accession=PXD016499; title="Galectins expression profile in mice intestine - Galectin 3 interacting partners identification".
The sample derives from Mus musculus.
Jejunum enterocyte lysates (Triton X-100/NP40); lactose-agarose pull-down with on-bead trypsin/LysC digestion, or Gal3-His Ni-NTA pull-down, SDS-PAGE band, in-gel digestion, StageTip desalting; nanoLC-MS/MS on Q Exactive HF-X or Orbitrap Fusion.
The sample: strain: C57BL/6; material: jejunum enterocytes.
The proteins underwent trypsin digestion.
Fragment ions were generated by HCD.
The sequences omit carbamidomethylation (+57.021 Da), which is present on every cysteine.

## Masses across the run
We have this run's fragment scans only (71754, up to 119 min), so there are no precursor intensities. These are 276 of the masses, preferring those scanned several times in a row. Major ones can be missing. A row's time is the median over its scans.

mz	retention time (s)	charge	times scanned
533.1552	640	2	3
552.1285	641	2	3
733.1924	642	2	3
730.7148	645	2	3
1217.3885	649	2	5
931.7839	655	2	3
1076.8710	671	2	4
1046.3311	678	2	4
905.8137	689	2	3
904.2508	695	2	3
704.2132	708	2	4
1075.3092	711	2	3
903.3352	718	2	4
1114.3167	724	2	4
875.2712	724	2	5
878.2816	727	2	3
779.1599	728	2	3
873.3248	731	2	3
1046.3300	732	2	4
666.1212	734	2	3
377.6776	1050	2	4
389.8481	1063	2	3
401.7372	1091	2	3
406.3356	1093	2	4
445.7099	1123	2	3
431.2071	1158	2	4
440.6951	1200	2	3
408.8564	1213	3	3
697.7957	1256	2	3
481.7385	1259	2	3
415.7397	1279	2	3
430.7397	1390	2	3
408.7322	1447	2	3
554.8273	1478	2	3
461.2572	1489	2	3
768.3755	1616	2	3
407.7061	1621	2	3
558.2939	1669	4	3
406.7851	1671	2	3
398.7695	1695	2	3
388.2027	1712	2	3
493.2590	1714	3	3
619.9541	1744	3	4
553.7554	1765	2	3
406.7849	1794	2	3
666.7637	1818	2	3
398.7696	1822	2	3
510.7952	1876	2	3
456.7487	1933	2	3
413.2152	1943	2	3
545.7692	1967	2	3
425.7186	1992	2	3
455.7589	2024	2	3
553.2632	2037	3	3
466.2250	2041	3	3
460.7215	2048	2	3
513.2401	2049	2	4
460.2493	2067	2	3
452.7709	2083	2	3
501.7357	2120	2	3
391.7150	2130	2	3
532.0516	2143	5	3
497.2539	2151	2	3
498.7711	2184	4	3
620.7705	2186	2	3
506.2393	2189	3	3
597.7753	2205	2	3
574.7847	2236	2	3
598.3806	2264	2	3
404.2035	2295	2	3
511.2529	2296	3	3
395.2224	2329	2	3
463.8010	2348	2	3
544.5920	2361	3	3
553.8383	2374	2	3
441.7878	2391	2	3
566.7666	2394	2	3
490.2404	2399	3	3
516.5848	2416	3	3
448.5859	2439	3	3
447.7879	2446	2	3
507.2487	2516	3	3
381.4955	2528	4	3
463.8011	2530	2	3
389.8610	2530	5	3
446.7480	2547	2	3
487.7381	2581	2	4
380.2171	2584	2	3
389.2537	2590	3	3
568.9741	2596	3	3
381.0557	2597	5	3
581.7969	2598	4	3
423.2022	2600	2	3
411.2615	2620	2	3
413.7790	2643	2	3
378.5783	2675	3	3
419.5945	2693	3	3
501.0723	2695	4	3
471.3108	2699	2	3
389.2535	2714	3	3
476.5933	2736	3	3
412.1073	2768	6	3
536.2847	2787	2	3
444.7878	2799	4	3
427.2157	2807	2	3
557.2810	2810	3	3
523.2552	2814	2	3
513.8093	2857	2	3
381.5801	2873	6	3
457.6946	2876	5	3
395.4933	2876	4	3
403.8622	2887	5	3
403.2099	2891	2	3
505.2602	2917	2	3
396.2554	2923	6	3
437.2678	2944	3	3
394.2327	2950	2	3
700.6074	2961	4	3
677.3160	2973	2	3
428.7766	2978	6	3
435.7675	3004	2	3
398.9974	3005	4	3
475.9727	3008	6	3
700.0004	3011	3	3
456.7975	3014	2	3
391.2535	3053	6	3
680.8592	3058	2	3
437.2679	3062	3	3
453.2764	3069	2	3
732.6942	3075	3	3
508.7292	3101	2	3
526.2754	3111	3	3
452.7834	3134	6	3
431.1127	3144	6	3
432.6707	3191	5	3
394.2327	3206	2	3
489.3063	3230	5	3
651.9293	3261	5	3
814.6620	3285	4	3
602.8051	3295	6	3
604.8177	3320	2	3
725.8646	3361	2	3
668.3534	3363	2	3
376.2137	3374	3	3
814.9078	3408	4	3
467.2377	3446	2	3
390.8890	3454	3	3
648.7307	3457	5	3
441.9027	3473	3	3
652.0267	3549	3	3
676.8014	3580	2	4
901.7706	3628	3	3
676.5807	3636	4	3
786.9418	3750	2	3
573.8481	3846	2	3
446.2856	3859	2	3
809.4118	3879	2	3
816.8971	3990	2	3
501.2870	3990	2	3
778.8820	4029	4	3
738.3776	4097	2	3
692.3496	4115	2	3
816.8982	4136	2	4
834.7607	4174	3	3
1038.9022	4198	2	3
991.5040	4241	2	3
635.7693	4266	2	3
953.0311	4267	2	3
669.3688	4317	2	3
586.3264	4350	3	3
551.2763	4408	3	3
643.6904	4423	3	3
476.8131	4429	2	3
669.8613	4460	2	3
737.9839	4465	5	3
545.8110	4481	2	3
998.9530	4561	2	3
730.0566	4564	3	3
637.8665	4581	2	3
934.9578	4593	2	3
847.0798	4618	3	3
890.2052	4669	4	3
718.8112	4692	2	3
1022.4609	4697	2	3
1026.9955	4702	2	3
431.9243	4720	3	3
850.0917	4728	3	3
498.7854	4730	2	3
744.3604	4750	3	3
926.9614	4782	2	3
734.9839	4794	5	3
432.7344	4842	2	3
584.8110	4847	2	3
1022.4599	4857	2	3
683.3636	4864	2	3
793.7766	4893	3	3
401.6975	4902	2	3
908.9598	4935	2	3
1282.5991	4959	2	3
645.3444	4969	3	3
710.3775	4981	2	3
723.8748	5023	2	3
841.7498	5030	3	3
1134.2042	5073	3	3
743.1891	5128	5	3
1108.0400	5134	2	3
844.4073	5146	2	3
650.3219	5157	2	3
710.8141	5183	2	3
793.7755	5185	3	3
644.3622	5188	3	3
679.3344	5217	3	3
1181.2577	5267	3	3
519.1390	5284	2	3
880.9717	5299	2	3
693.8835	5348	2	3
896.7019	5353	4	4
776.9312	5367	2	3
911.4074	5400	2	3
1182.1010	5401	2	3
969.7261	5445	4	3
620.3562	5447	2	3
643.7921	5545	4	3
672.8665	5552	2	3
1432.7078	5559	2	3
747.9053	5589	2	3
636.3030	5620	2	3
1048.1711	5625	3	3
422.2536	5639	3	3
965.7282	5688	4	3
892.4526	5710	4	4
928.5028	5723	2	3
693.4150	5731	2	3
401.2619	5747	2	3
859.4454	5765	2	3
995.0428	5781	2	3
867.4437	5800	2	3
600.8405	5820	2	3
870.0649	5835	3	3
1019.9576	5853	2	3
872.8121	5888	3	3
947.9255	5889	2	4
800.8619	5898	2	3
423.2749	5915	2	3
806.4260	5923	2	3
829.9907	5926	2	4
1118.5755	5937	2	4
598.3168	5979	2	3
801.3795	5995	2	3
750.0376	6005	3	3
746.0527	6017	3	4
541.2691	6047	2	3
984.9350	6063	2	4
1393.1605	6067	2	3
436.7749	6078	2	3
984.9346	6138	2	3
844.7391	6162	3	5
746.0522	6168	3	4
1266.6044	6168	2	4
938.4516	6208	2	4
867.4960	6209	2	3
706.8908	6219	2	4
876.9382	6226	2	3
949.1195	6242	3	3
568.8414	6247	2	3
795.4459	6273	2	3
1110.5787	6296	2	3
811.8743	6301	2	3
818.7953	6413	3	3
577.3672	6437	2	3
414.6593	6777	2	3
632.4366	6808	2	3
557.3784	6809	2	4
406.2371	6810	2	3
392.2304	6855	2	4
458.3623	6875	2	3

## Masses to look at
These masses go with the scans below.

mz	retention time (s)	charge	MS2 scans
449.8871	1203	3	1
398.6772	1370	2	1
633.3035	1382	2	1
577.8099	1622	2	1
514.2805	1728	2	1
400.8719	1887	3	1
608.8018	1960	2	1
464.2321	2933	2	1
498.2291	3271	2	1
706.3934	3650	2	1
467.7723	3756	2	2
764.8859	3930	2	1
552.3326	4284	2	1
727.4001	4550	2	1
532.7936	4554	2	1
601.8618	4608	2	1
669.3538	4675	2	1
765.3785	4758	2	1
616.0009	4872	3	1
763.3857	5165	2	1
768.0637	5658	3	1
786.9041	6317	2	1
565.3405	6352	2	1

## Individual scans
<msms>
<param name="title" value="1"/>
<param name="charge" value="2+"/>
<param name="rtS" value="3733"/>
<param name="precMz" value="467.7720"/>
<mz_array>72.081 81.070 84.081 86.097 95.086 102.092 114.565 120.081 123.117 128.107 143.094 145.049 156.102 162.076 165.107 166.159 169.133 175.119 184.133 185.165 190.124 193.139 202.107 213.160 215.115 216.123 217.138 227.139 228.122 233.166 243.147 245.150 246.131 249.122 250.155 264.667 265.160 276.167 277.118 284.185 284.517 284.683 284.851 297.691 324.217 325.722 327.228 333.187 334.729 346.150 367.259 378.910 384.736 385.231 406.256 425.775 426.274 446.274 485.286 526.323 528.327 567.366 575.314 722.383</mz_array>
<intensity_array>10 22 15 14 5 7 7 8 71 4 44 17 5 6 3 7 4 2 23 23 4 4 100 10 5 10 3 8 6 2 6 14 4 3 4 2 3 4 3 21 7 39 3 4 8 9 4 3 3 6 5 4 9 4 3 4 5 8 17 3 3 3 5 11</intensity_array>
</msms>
Peak labels:
72.081  V immonium
86.097  L/I immonium
120.081  F immonium
175.119  y1
185.165  a2
213.160  b2
215.115  y2-NH3
333.187  y3
446.274  y4
575.314  y5
722.383  y6
Candidates: {"VLFELTGR": "fairly confident"}

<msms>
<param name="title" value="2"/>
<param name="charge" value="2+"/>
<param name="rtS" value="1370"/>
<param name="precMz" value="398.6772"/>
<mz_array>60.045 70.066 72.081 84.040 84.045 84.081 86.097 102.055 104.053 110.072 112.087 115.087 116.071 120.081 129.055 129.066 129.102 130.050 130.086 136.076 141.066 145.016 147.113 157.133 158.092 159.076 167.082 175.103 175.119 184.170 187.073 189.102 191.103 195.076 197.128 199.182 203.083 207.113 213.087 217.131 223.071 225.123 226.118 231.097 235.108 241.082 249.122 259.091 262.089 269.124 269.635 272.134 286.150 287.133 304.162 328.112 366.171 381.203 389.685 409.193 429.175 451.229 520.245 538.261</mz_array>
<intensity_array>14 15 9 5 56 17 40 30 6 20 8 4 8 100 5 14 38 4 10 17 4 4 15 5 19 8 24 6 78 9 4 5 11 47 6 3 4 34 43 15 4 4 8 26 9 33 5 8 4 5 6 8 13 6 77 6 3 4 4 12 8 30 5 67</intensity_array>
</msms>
Peak labels: none made
Candidates: unassigned

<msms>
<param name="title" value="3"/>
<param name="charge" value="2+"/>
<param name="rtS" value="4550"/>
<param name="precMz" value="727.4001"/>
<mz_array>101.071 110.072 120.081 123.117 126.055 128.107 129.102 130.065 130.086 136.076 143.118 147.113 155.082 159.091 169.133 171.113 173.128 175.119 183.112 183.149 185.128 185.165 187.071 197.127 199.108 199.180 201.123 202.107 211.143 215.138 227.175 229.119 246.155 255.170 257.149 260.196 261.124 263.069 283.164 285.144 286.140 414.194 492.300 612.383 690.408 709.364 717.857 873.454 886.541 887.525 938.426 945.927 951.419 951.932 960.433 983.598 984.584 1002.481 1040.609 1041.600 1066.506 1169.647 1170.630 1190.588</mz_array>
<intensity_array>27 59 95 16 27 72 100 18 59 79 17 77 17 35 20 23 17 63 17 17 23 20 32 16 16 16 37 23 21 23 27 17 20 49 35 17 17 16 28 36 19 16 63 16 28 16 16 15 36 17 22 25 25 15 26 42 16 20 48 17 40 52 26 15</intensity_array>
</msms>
Peak labels:
128.107  a1
175.119  y1
257.149  a2
285.144  b2
414.194  b3
492.300  y9++
690.408  y6
886.541  y8
983.598  y9
1040.609  y10
1169.647  y11
Candidates: {"(ac)-LEEGPPVTTVLTR": "leaning"}

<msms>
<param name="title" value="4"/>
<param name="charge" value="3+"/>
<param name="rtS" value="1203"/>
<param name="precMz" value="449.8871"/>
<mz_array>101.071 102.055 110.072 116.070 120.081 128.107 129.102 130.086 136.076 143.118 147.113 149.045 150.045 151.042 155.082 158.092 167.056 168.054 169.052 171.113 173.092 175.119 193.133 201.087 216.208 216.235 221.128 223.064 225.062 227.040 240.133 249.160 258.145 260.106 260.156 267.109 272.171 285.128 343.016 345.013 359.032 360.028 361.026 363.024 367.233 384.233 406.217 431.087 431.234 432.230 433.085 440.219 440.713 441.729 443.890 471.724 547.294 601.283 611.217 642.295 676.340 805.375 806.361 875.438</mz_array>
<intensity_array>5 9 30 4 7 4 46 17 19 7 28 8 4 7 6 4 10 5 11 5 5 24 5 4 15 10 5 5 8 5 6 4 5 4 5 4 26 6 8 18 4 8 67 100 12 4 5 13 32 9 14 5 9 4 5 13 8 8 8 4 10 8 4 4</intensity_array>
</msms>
Peak labels:
101.071  Q immonium
102.055  E immonium
110.072  H immonium
129.102  y1-H2O
130.086  y1-NH3
136.076  Y immonium
147.113  y1
258.145  y2-NH3
384.233  b3
406.217  y3
443.890  precursor-H2O+++
471.724  b7++
547.294  b4
601.283  b9++
676.340  b5
805.375  b6
Candidates: {"IRNYEEHMQK": "confident"}

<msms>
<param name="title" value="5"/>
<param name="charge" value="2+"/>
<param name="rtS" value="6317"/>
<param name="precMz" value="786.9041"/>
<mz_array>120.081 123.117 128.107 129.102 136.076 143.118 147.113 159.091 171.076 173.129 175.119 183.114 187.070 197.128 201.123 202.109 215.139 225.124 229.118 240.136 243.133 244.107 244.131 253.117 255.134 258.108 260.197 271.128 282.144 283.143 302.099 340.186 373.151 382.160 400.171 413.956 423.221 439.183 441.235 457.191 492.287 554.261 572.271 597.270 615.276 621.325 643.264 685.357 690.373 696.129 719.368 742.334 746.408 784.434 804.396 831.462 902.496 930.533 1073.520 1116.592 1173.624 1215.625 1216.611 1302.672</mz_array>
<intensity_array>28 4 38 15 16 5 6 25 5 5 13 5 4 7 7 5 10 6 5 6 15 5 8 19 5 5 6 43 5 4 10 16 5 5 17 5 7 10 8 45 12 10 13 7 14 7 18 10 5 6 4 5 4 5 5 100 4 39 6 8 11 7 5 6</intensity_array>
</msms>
Peak labels:
128.107  a1
129.102  y1-H2O
147.113  y1
159.091  W immonium
187.070  int. EG
197.128  int. VP
243.133  a2
244.107  int. GW
253.117  b2-H2O
260.197  y2
271.128  b2
302.099  int. DEG
340.186  int. PLE
373.151  int. EGW
382.160  b3-H2O
400.171  b3
439.183  b4-H2O
441.235  int. PLET
457.191  b4
492.287  y4
572.271  int. PLETM
615.276  a5
621.325  y5
643.264  b5
685.357  int. PLETMI
742.334  b6
831.462  y7
930.533  y8
1173.624  y10
1302.672  y11
Candidates: {"(ac)-LDEGWVPLETMIK": "leaning"}

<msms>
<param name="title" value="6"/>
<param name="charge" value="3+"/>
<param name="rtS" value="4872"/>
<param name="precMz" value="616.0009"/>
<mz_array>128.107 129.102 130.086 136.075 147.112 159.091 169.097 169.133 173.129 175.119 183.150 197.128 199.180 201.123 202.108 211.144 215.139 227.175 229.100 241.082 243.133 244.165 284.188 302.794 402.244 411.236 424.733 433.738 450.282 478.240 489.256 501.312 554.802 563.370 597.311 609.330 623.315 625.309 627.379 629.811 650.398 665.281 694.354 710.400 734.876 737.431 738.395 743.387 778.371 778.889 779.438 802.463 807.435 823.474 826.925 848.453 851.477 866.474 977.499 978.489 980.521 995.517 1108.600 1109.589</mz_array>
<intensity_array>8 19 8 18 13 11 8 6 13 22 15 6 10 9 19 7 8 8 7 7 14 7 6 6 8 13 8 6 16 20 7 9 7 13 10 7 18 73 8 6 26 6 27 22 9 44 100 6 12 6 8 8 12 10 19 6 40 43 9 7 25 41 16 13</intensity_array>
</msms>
Peak labels:
129.102  y1-H2O
130.086  y1-NH3
147.112  y1
173.129  int. SI-CO
199.180  int. LL-CO
201.123  int. SI
215.139  int. LE-CO
227.175  int. LL
243.133  int. LE
424.733  y7-H2O++
433.738  y7++
450.282  y3
478.240  b4
489.256  y8-H2O++
554.802  y9++
563.370  y4
597.311  a5
625.309  b5
650.398  y5
710.400  a6
737.431  y6
738.395  b6
848.453  y7-H2O
851.477  b7
866.474  y7
977.499  y8-H2O
978.489  y8-NH3
980.521  b8
995.517  y8
1108.600  y9
Candidates: {"RGELFLLEESSIFRK plus a sodium ion in place of a proton (+21.982 Da), site not determined": "fairly confident"}

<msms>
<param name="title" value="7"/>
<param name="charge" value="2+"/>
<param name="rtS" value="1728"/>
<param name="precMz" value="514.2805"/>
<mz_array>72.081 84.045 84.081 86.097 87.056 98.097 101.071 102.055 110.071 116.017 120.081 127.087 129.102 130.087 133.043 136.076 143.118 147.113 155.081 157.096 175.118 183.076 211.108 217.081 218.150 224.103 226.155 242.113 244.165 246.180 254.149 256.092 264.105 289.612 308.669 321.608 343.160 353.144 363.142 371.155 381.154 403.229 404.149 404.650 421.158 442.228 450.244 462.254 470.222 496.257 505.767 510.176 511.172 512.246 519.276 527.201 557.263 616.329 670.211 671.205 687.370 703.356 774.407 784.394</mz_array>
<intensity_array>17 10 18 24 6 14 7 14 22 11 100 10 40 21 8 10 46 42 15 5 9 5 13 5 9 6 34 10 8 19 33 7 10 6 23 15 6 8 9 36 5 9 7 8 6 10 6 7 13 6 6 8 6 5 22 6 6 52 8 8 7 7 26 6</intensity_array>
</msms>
Peak labels: none made
Candidates: no peptide assigned

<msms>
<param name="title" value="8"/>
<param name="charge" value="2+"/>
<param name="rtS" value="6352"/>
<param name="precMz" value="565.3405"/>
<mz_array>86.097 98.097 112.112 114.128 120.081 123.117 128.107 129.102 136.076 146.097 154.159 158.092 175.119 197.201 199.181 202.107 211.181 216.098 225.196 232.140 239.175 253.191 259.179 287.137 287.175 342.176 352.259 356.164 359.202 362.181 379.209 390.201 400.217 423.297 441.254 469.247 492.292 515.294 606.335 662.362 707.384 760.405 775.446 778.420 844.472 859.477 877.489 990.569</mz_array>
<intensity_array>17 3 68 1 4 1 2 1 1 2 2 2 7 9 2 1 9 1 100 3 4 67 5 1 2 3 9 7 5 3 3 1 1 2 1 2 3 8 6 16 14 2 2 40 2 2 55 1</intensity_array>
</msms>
Peak labels:
86.097  L/I immonium
112.112  a1
120.081  F immonium
158.092  y1-NH3
175.119  y1
216.098  int. TN
225.196  a2
232.140  y2
253.191  b2
287.137  int. ATN
352.259  b3
362.181  y3-NH3
379.209  y3
400.217  int. ATNL
423.297  b4
492.292  y4
606.335  y5
707.384  y6
760.405  y7-H2O
778.420  y7
859.477  y8-H2O
877.489  y8
990.569  y9
Candidates: {"(+26)-ILVATNLFGR": "fairly confident"}

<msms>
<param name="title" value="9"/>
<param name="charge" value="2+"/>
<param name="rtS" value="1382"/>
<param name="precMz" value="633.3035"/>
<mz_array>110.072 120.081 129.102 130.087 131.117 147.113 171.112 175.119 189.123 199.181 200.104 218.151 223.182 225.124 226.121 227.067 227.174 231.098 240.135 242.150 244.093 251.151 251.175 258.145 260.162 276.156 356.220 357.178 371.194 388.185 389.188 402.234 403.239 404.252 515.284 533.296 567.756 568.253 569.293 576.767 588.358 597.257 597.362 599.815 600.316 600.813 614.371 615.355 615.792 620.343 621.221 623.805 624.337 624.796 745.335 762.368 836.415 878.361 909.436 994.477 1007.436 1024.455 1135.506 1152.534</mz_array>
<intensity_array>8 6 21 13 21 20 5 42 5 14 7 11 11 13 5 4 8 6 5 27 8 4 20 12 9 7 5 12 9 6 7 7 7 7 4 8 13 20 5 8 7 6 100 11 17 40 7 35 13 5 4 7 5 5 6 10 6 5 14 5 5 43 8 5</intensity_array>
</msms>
Peak labels:
120.081  F immonium
129.102  y1-H2O
130.087  y1-NH3
147.113  y1
225.124  b2-NH3
242.150  b2
258.145  y2-H2O
276.156  y2
357.178  b3
404.252  y3
515.284  y4-H2O
533.296  y4
567.756  y9-H2O++
568.253  y9-NH3++
576.767  y9++
624.796  precursor-NH3++
745.335  y6-NH3
762.368  y6
909.436  y7
1007.436  y8-NH3
1024.455  y8
1135.506  y9-NH3
1152.534  y9
Candidates: {"IQDFNDEKEK": "confident"}

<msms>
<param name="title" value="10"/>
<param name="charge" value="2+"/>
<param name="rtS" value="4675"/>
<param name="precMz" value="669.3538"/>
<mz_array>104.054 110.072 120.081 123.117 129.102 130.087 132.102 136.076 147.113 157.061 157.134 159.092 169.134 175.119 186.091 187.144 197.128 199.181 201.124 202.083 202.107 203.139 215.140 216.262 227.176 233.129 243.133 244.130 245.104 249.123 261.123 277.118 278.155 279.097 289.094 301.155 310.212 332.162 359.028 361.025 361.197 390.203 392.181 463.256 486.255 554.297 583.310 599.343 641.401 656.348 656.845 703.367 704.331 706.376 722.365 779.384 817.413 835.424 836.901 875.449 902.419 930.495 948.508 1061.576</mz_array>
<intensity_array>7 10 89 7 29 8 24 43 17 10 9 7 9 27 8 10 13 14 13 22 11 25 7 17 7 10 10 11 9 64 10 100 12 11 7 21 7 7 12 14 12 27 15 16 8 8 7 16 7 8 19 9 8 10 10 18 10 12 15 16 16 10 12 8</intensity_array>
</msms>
Peak labels:
120.081  F immonium
132.102  y1
136.076  Y immonium
199.181  int. LL-CO
203.139  y2
215.140  int. EL-CO
227.176  int. LL
233.129  int. PY-CO
243.133  int. EL
244.130  int. KD
249.123  a2
261.123  int. PY
277.118  b2
332.162  int. PYA
390.203  b3
463.256  y4
486.255  int. LEKD
706.376  y6
817.413  y7-H2O
835.424  y7
875.449  b7
930.495  y8-H2O
948.508  y8
Candidates: {"FELLEKDPYAL": "confident"}

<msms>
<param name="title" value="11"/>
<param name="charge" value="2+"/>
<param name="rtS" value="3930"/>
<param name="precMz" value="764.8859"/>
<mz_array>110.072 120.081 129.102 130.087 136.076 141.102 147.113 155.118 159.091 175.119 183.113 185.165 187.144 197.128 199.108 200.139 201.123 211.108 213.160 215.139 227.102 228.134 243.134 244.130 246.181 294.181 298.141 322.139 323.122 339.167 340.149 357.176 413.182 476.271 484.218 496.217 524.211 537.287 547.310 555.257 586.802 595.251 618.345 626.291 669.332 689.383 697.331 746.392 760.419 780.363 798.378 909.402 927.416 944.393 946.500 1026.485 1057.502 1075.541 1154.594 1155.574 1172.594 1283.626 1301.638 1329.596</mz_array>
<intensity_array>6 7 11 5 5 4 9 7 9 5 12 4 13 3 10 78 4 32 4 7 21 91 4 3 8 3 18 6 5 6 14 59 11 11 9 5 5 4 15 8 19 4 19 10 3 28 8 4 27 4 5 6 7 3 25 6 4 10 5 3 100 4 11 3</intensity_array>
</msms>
Peak labels:
129.102  y1-H2O
130.087  y1-NH3
147.113  y1
159.091  W immonium
199.108  int. EP-CO
200.139  a2
211.108  b2-NH3
215.139  int. LE-CO
227.102  int. EP
228.134  b2
243.134  int. LE
244.130  int. AAT
246.181  y2
339.167  b3-H2O
340.149  b3-NH3
357.176  b3
413.182  int. PEW
476.271  y4
484.218  int. PEWA
547.310  y5
555.257  int. PEWAA
586.802  y11++
618.345  y6
626.291  int. PEWAAA
689.383  y7
760.419  y8
946.500  y9
1075.541  y10
1155.574  y11-NH3
1172.594  y11
1283.626  y12-H2O
1301.638  y12
Candidates: {"NLEPEWAAAATEVK": "confident"}

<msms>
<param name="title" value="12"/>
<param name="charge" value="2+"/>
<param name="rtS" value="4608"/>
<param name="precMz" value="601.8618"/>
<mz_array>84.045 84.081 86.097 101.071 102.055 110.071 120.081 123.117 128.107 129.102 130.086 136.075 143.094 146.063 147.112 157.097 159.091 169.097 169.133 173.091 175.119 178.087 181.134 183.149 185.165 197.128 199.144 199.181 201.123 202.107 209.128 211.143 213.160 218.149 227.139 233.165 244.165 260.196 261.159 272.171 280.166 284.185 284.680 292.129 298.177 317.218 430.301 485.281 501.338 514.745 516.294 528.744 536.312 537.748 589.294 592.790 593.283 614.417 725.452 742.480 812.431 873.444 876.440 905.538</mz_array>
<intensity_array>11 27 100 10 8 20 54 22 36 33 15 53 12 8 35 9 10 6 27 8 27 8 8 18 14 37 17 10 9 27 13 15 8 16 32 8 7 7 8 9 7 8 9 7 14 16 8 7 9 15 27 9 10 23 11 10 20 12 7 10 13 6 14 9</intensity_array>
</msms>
Peak labels:
84.045  Q-NH3 immonium
84.081  K-NH3 immonium
86.097  L/I immonium
101.071  Q immonium
129.102  y1-H2O
130.086  y1-NH3
136.075  Y immonium
147.112  y1
169.133  a2
197.128  b2
201.123  y2-NH3
218.149  y2
280.166  b3-H2O
298.177  b3
317.218  y3
430.301  y4
501.338  y5
589.294  b5
614.417  y6
725.452  y7-NH3
742.480  y7
905.538  y8
Candidates: {"(+26)-IGTYQLAIVAK": "fairly confident"}

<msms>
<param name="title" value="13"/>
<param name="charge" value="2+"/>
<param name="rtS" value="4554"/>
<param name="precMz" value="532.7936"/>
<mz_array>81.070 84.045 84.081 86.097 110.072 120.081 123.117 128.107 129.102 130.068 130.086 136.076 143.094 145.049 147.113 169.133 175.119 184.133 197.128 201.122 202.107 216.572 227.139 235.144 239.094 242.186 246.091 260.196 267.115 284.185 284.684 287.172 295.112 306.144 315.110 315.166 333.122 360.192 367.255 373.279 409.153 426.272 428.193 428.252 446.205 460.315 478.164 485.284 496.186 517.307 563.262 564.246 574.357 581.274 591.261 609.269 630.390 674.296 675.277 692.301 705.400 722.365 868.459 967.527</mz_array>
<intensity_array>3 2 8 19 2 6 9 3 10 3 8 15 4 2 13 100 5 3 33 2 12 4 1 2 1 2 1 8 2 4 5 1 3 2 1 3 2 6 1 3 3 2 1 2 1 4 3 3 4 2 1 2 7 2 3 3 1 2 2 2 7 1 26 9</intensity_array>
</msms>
Peak labels:
84.081  K-NH3 immonium
86.097  L/I immonium
129.102  y1-H2O
130.086  y1-NH3
136.076  Y immonium
147.113  y1
169.133  a2
197.128  b2
201.122  int. SL
242.186  y2-H2O
246.091  int. MN
260.196  y2
267.115  int. YM-CO
295.112  int. YM
315.110  int. MNS-H2O
315.166  int. NSL
333.122  int. MNS
360.192  b3
373.279  y3
409.153  int. YMN
428.252  int. NSLL
446.205  int. MNSL
460.315  y4
496.186  int. YMNS
574.357  y5
674.296  b6-H2O
675.277  b6-NH3
692.301  b6
705.400  y6
868.459  y7
967.527  y8
Candidates: {"PVYMNSLLK": "confident"}

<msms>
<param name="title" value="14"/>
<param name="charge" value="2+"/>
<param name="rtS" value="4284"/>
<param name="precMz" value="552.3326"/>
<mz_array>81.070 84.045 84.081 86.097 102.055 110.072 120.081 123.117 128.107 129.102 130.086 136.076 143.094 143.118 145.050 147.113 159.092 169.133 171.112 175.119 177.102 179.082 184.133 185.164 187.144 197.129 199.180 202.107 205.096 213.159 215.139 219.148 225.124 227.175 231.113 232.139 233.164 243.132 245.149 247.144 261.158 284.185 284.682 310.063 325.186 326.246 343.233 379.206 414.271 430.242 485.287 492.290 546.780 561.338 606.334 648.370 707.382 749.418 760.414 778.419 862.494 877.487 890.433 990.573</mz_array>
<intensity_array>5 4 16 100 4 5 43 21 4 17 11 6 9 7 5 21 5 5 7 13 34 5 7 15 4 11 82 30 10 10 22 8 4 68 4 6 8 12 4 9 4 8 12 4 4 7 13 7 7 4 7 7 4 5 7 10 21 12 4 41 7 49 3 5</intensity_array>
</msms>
Relative to scan 8, this peptide measures about 26.02 Da lighter. The peaks in common include scan 8's y2, y3, y4, y5, y6, y7, y8 and y9. Moved by the same mass: scan 8's b2 to 227.175, b3 to 326.246.
Peak labels:
86.097  L/I immonium
120.081  F immonium
143.118  int. VA-CO
171.112  int. VA
175.119  y1
177.102  int. FG-CO
185.164  int. LV-CO
199.180  a2
205.096  int. FG
213.159  int. LV
227.175  b2
232.139  y2
233.164  int. LF-CO
261.158  int. LF
326.246  b3
379.206  y3
430.242  y8-H2O++
492.290  y4
606.334  y5
707.382  y6
760.414  y7-H2O
778.419  y7
877.487  y8
990.573  y9
Candidates: {"ILVATNLFGR": "confident"}
Likely interfering peptide: ELLTSFGPLK, charge 2, m/z 552.82; its peaks: y1 147.113, b2 243.132, y4 414.271, y5 561.338, y6 648.370, y7 749.418

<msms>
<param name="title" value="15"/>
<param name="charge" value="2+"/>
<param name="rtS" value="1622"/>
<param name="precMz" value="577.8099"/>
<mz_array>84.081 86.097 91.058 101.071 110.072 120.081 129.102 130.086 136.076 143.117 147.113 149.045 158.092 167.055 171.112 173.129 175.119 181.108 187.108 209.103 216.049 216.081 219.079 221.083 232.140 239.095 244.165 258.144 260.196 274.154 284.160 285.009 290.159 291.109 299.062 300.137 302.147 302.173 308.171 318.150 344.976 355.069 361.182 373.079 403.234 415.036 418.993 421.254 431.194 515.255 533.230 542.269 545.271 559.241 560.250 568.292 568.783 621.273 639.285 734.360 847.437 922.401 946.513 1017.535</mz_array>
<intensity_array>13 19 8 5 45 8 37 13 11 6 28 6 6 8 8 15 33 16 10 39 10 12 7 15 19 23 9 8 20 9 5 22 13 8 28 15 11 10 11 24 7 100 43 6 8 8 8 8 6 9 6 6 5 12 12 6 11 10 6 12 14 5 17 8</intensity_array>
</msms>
Peak labels:
86.097  L/I immonium
101.071  Q immonium
110.072  H immonium
158.092  y1-NH3
175.119  y1
181.108  a2
209.103  b2
290.159  b3-H2O
308.171  b3
421.254  b4
621.273  y5
734.360  y6
847.437  y7
946.513  y8
1017.535  y9
Candidates: {"HAVLIQASCR": "confident"}

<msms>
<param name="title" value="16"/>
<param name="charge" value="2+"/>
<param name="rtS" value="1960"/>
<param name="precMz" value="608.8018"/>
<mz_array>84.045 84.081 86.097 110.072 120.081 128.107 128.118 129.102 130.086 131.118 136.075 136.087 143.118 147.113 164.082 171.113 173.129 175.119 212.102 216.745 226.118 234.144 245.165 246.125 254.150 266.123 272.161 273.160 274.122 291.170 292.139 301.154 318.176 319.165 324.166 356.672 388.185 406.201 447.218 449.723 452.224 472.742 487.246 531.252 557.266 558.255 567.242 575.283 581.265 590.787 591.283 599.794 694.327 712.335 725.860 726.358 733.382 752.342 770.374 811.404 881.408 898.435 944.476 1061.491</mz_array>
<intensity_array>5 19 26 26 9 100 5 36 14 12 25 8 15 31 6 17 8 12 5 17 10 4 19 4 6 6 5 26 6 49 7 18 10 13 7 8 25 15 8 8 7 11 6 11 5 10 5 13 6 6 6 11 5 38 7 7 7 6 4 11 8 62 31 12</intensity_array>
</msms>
Peak labels:
84.045  E-H2O immonium
84.081  K-NH3 immonium
86.097  L/I immonium
110.072  H immonium
128.107  a1
129.102  y1-H2O
130.086  y1-NH3
136.075  Y immonium
147.113  y1
266.123  int. HQ
291.170  a2
301.154  b2-H2O
318.176  y3
319.165  b2
324.166  int. SVH
356.672  y6++
388.185  b3-H2O
406.201  b3
447.218  y4
449.723  y8++
452.224  int. SVHQ
531.252  y9++
557.266  y5-H2O
558.255  y5-NH3
575.283  y5
599.794  precursor-H2O++
694.327  y6-H2O
712.335  y6
770.374  b6
811.404  y7
881.408  b7-H2O
898.435  y8
1061.491  y9
Candidates: {"(ac)-LYSVHQEGNK": "fairly confident"}

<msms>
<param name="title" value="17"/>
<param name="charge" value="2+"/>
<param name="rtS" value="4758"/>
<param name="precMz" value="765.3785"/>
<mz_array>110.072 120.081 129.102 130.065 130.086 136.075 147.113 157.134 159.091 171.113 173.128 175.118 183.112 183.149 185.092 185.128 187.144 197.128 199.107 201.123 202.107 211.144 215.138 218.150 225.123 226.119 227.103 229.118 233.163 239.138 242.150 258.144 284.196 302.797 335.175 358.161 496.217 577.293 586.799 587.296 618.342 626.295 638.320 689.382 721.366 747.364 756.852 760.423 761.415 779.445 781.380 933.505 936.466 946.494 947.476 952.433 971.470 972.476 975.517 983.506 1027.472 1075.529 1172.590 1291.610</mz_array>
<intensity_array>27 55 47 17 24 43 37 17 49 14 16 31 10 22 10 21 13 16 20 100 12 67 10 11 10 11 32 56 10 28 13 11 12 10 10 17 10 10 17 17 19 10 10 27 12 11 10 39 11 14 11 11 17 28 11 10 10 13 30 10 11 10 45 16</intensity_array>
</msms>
Relative to scan 11, the neutral mass is about 0.99 Da heavier. The peaks in common include that scan's y1, y6, y7, y8, y9, y10, y11 and y11++. Moved by the same mass: that scan's b2 to 229.118, b3 to 358.161.
Peak labels:
129.102  y1-H2O
130.086  y1-NH3
147.113  y1
159.091  W immonium
201.123  a2
229.118  b2
358.161  b3
586.799  y11++
587.296  y11++ M+1
618.342  y6
626.295  int. PEWAAA
689.382  y7
756.852  precursor-NH3++
760.423  y8
946.494  y9
1075.529  y10
1172.590  y11
Candidates: {"N(deam)LEPEWAAAATEVK": "confident"}

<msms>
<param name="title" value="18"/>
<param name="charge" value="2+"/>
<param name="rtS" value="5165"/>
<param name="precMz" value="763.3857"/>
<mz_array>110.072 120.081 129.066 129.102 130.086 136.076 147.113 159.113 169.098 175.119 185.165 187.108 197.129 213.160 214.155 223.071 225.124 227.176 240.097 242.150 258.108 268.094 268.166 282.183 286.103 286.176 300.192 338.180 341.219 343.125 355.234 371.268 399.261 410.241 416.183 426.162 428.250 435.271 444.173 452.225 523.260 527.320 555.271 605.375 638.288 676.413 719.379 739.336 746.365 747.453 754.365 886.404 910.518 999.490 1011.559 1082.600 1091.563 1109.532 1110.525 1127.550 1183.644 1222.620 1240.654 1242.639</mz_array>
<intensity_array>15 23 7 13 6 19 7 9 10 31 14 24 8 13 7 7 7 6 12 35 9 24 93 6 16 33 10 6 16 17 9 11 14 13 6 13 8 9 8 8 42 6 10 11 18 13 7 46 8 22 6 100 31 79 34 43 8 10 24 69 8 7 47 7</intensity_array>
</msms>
Peak labels:
120.081  F immonium
129.066  a1
136.076  Y immonium
175.119  y1
242.150  int. AAV
258.108  a2
268.094  b2-H2O
286.103  b2
343.125  b3
355.234  int. AAVL
426.162  b4-H2O
435.271  y3
444.173  b4
605.375  y5
676.413  y6
747.453  y7
910.518  y8
1011.559  y9
1082.600  y10
1183.644  y11
Candidates: {"(ac)-NEGTATYAAAVLFR": "leaning"}

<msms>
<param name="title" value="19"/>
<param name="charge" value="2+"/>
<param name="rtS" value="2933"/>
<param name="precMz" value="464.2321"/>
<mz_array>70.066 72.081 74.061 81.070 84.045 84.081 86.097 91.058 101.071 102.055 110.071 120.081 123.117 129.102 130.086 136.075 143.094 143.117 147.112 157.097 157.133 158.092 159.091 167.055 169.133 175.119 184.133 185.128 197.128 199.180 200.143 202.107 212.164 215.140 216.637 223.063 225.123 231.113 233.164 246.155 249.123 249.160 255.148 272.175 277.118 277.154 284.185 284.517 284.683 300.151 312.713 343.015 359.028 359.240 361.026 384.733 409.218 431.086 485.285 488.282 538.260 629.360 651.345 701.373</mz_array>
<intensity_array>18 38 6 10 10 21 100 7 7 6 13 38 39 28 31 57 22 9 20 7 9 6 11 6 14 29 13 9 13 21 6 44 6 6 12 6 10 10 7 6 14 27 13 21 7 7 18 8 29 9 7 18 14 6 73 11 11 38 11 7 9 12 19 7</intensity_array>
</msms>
Peak labels:
84.045  E-H2O immonium
86.097  L/I immonium
102.055  a1
120.081  F immonium
136.075  Y immonium
158.092  y1-NH3
175.119  y1
246.155  y2
249.123  a2
277.118  b2
409.218  y3
538.260  y4
651.345  y5
Candidates: {"EFLEYAR": "confident"}

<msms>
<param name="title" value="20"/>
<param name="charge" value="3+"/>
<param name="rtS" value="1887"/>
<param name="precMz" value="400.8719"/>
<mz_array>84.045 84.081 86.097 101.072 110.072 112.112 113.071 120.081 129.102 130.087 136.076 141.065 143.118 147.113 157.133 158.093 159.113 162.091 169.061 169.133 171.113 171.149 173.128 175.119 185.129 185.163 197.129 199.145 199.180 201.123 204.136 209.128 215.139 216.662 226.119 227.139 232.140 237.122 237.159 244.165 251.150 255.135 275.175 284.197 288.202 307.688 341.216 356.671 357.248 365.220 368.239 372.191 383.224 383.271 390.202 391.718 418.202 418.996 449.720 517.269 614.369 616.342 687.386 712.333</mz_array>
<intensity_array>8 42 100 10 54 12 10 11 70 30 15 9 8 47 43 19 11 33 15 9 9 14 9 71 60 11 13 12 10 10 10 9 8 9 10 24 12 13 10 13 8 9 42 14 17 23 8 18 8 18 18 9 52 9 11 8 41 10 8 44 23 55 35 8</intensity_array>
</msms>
Peak labels:
84.045  E-H2O immonium
84.081  K-NH3 immonium
86.097  L/I immonium
101.072  Q immonium
110.072  H immonium
112.112  a1
129.102  y1-H2O
130.087  y1-NH3
136.076  Y immonium
147.113  y1
275.175  a2
356.671  y6++
372.191  b3-H2O
390.202  b3
449.720  y8++
712.333  y6
Candidates: {"(+26)-LYSVHQEGNK": "tentative"}

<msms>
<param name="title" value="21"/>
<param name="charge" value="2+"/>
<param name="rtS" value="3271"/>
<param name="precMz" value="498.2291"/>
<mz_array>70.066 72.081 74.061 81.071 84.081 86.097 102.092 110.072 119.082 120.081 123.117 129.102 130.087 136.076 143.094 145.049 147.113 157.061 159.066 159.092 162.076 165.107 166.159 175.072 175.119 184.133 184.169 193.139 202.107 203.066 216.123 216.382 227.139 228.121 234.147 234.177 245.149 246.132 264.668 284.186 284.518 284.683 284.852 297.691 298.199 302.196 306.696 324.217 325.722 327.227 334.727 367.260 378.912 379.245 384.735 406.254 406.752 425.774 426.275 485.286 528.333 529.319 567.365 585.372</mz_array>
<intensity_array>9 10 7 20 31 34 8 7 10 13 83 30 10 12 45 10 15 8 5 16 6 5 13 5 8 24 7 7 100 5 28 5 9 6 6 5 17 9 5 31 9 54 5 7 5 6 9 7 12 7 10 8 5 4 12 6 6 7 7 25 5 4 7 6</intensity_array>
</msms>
Peak labels:
84.081  K-NH3 immonium
86.097  L/I immonium
129.102  y1-H2O
130.087  y1-NH3
147.113  y1
159.092  W immonium
175.072  a2
203.066  b2
234.147  y2
Candidates: {"SDWMELSK": "fairly confident"}

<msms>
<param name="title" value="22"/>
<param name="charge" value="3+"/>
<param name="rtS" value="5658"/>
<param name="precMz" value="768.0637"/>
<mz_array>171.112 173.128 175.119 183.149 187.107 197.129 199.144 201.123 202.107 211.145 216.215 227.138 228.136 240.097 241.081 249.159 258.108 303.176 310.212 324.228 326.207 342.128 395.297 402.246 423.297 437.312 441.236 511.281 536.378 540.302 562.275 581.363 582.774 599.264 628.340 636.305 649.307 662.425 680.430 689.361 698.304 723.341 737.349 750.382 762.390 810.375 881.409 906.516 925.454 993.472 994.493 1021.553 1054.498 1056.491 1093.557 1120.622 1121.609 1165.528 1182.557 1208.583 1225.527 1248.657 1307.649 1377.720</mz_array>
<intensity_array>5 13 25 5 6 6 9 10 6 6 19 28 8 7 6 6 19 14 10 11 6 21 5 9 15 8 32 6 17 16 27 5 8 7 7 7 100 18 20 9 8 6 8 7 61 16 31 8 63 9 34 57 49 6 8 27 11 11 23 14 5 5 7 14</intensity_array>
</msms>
Peak labels:
171.112  int. LG
173.128  int. LS-CO
175.119  y1
183.149  int. PL-CO
197.129  b2
201.123  int. LS
211.145  int. PL
240.097  int. QE-H2O
258.108  int. QE
303.176  y2
310.212  b3
324.228  int. PLI
342.128  int. PED
402.246  y3
423.297  b4
437.312  int. PLIL
536.378  b5
562.275  y4
581.363  int. PLILGS
582.774  y9-H2O++
649.307  y5
662.425  b7-H2O
680.430  b7
762.390  y6
906.516  b9
925.454  y7
1021.553  b10
1054.498  y8
1120.622  b11
1165.528  y9-NH3
1182.557  y9
1377.720  b13
Candidates: {"VPLILGSPEDVQEYLSCVQR": "confident"}

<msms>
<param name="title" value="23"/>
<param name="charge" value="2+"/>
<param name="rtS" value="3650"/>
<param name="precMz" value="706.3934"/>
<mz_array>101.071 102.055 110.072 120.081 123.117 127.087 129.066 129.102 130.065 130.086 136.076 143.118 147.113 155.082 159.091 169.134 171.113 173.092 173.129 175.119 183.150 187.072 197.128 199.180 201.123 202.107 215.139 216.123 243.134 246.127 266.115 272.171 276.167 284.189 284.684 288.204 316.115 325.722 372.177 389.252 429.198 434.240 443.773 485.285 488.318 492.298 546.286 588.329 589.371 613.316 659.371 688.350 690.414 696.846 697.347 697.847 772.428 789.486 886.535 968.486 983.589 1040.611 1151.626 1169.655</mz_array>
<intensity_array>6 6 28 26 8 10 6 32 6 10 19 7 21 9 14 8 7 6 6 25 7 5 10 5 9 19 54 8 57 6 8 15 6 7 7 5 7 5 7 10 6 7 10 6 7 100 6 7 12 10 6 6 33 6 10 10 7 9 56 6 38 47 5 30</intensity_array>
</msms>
Peak labels:
102.055  E immonium
127.087  int. GP-CO
155.082  int. GP
169.134  int. PV-CO
173.129  int. VT-CO
175.119  y1
187.072  int. EG
197.128  int. PV
201.123  int. VT
215.139  a2
243.134  b2
276.167  y2
316.115  int. EEG
372.177  b3
389.252  y3
429.198  b4
443.773  y8++
488.318  y4
492.298  y9++
589.371  y5
690.414  y6
789.486  y7
886.535  y8
983.589  y9
1040.611  y10
1169.655  y11
Candidates: {"LEEGPPVTTVLTR": "confident"}

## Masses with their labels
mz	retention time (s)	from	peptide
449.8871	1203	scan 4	IRNYEEHMQK
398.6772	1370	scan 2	unassigned
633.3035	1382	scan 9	IQDFNDEKEK
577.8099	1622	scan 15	HAVLIQASCR
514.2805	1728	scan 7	unassigned
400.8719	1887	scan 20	(+26)-LYSVHQEGNK (only a guess)
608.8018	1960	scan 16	(ac)-LYSVHQEGNK
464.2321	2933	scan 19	EFLEYAR
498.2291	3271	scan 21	SDWMELSK
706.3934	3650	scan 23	LEEGPPVTTVLTR
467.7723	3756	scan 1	VLFELTGR
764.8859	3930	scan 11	NLEPEWAAAATEVK
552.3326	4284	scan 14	ILVATNLFGR
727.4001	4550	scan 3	(ac)-LEEGPPVTTVLTR (uncertain)
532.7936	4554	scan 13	PVYMNSLLK
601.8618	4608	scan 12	(+26)-IGTYQLAIVAK
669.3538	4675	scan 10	FELLEKDPYAL
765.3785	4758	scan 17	N(deam)LEPEWAAAATEVK
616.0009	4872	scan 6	RGELFLLEESSIFRK plus a sodium ion in place of a proton (+21.982 Da), site not determined
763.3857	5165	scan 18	(ac)-NEGTATYAAAVLFR (uncertain)
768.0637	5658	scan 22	VPLILGSPEDVQEYLSCVQR
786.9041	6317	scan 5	(ac)-LDEGWVPLETMIK (uncertain)
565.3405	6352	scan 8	(+26)-ILVATNLFGR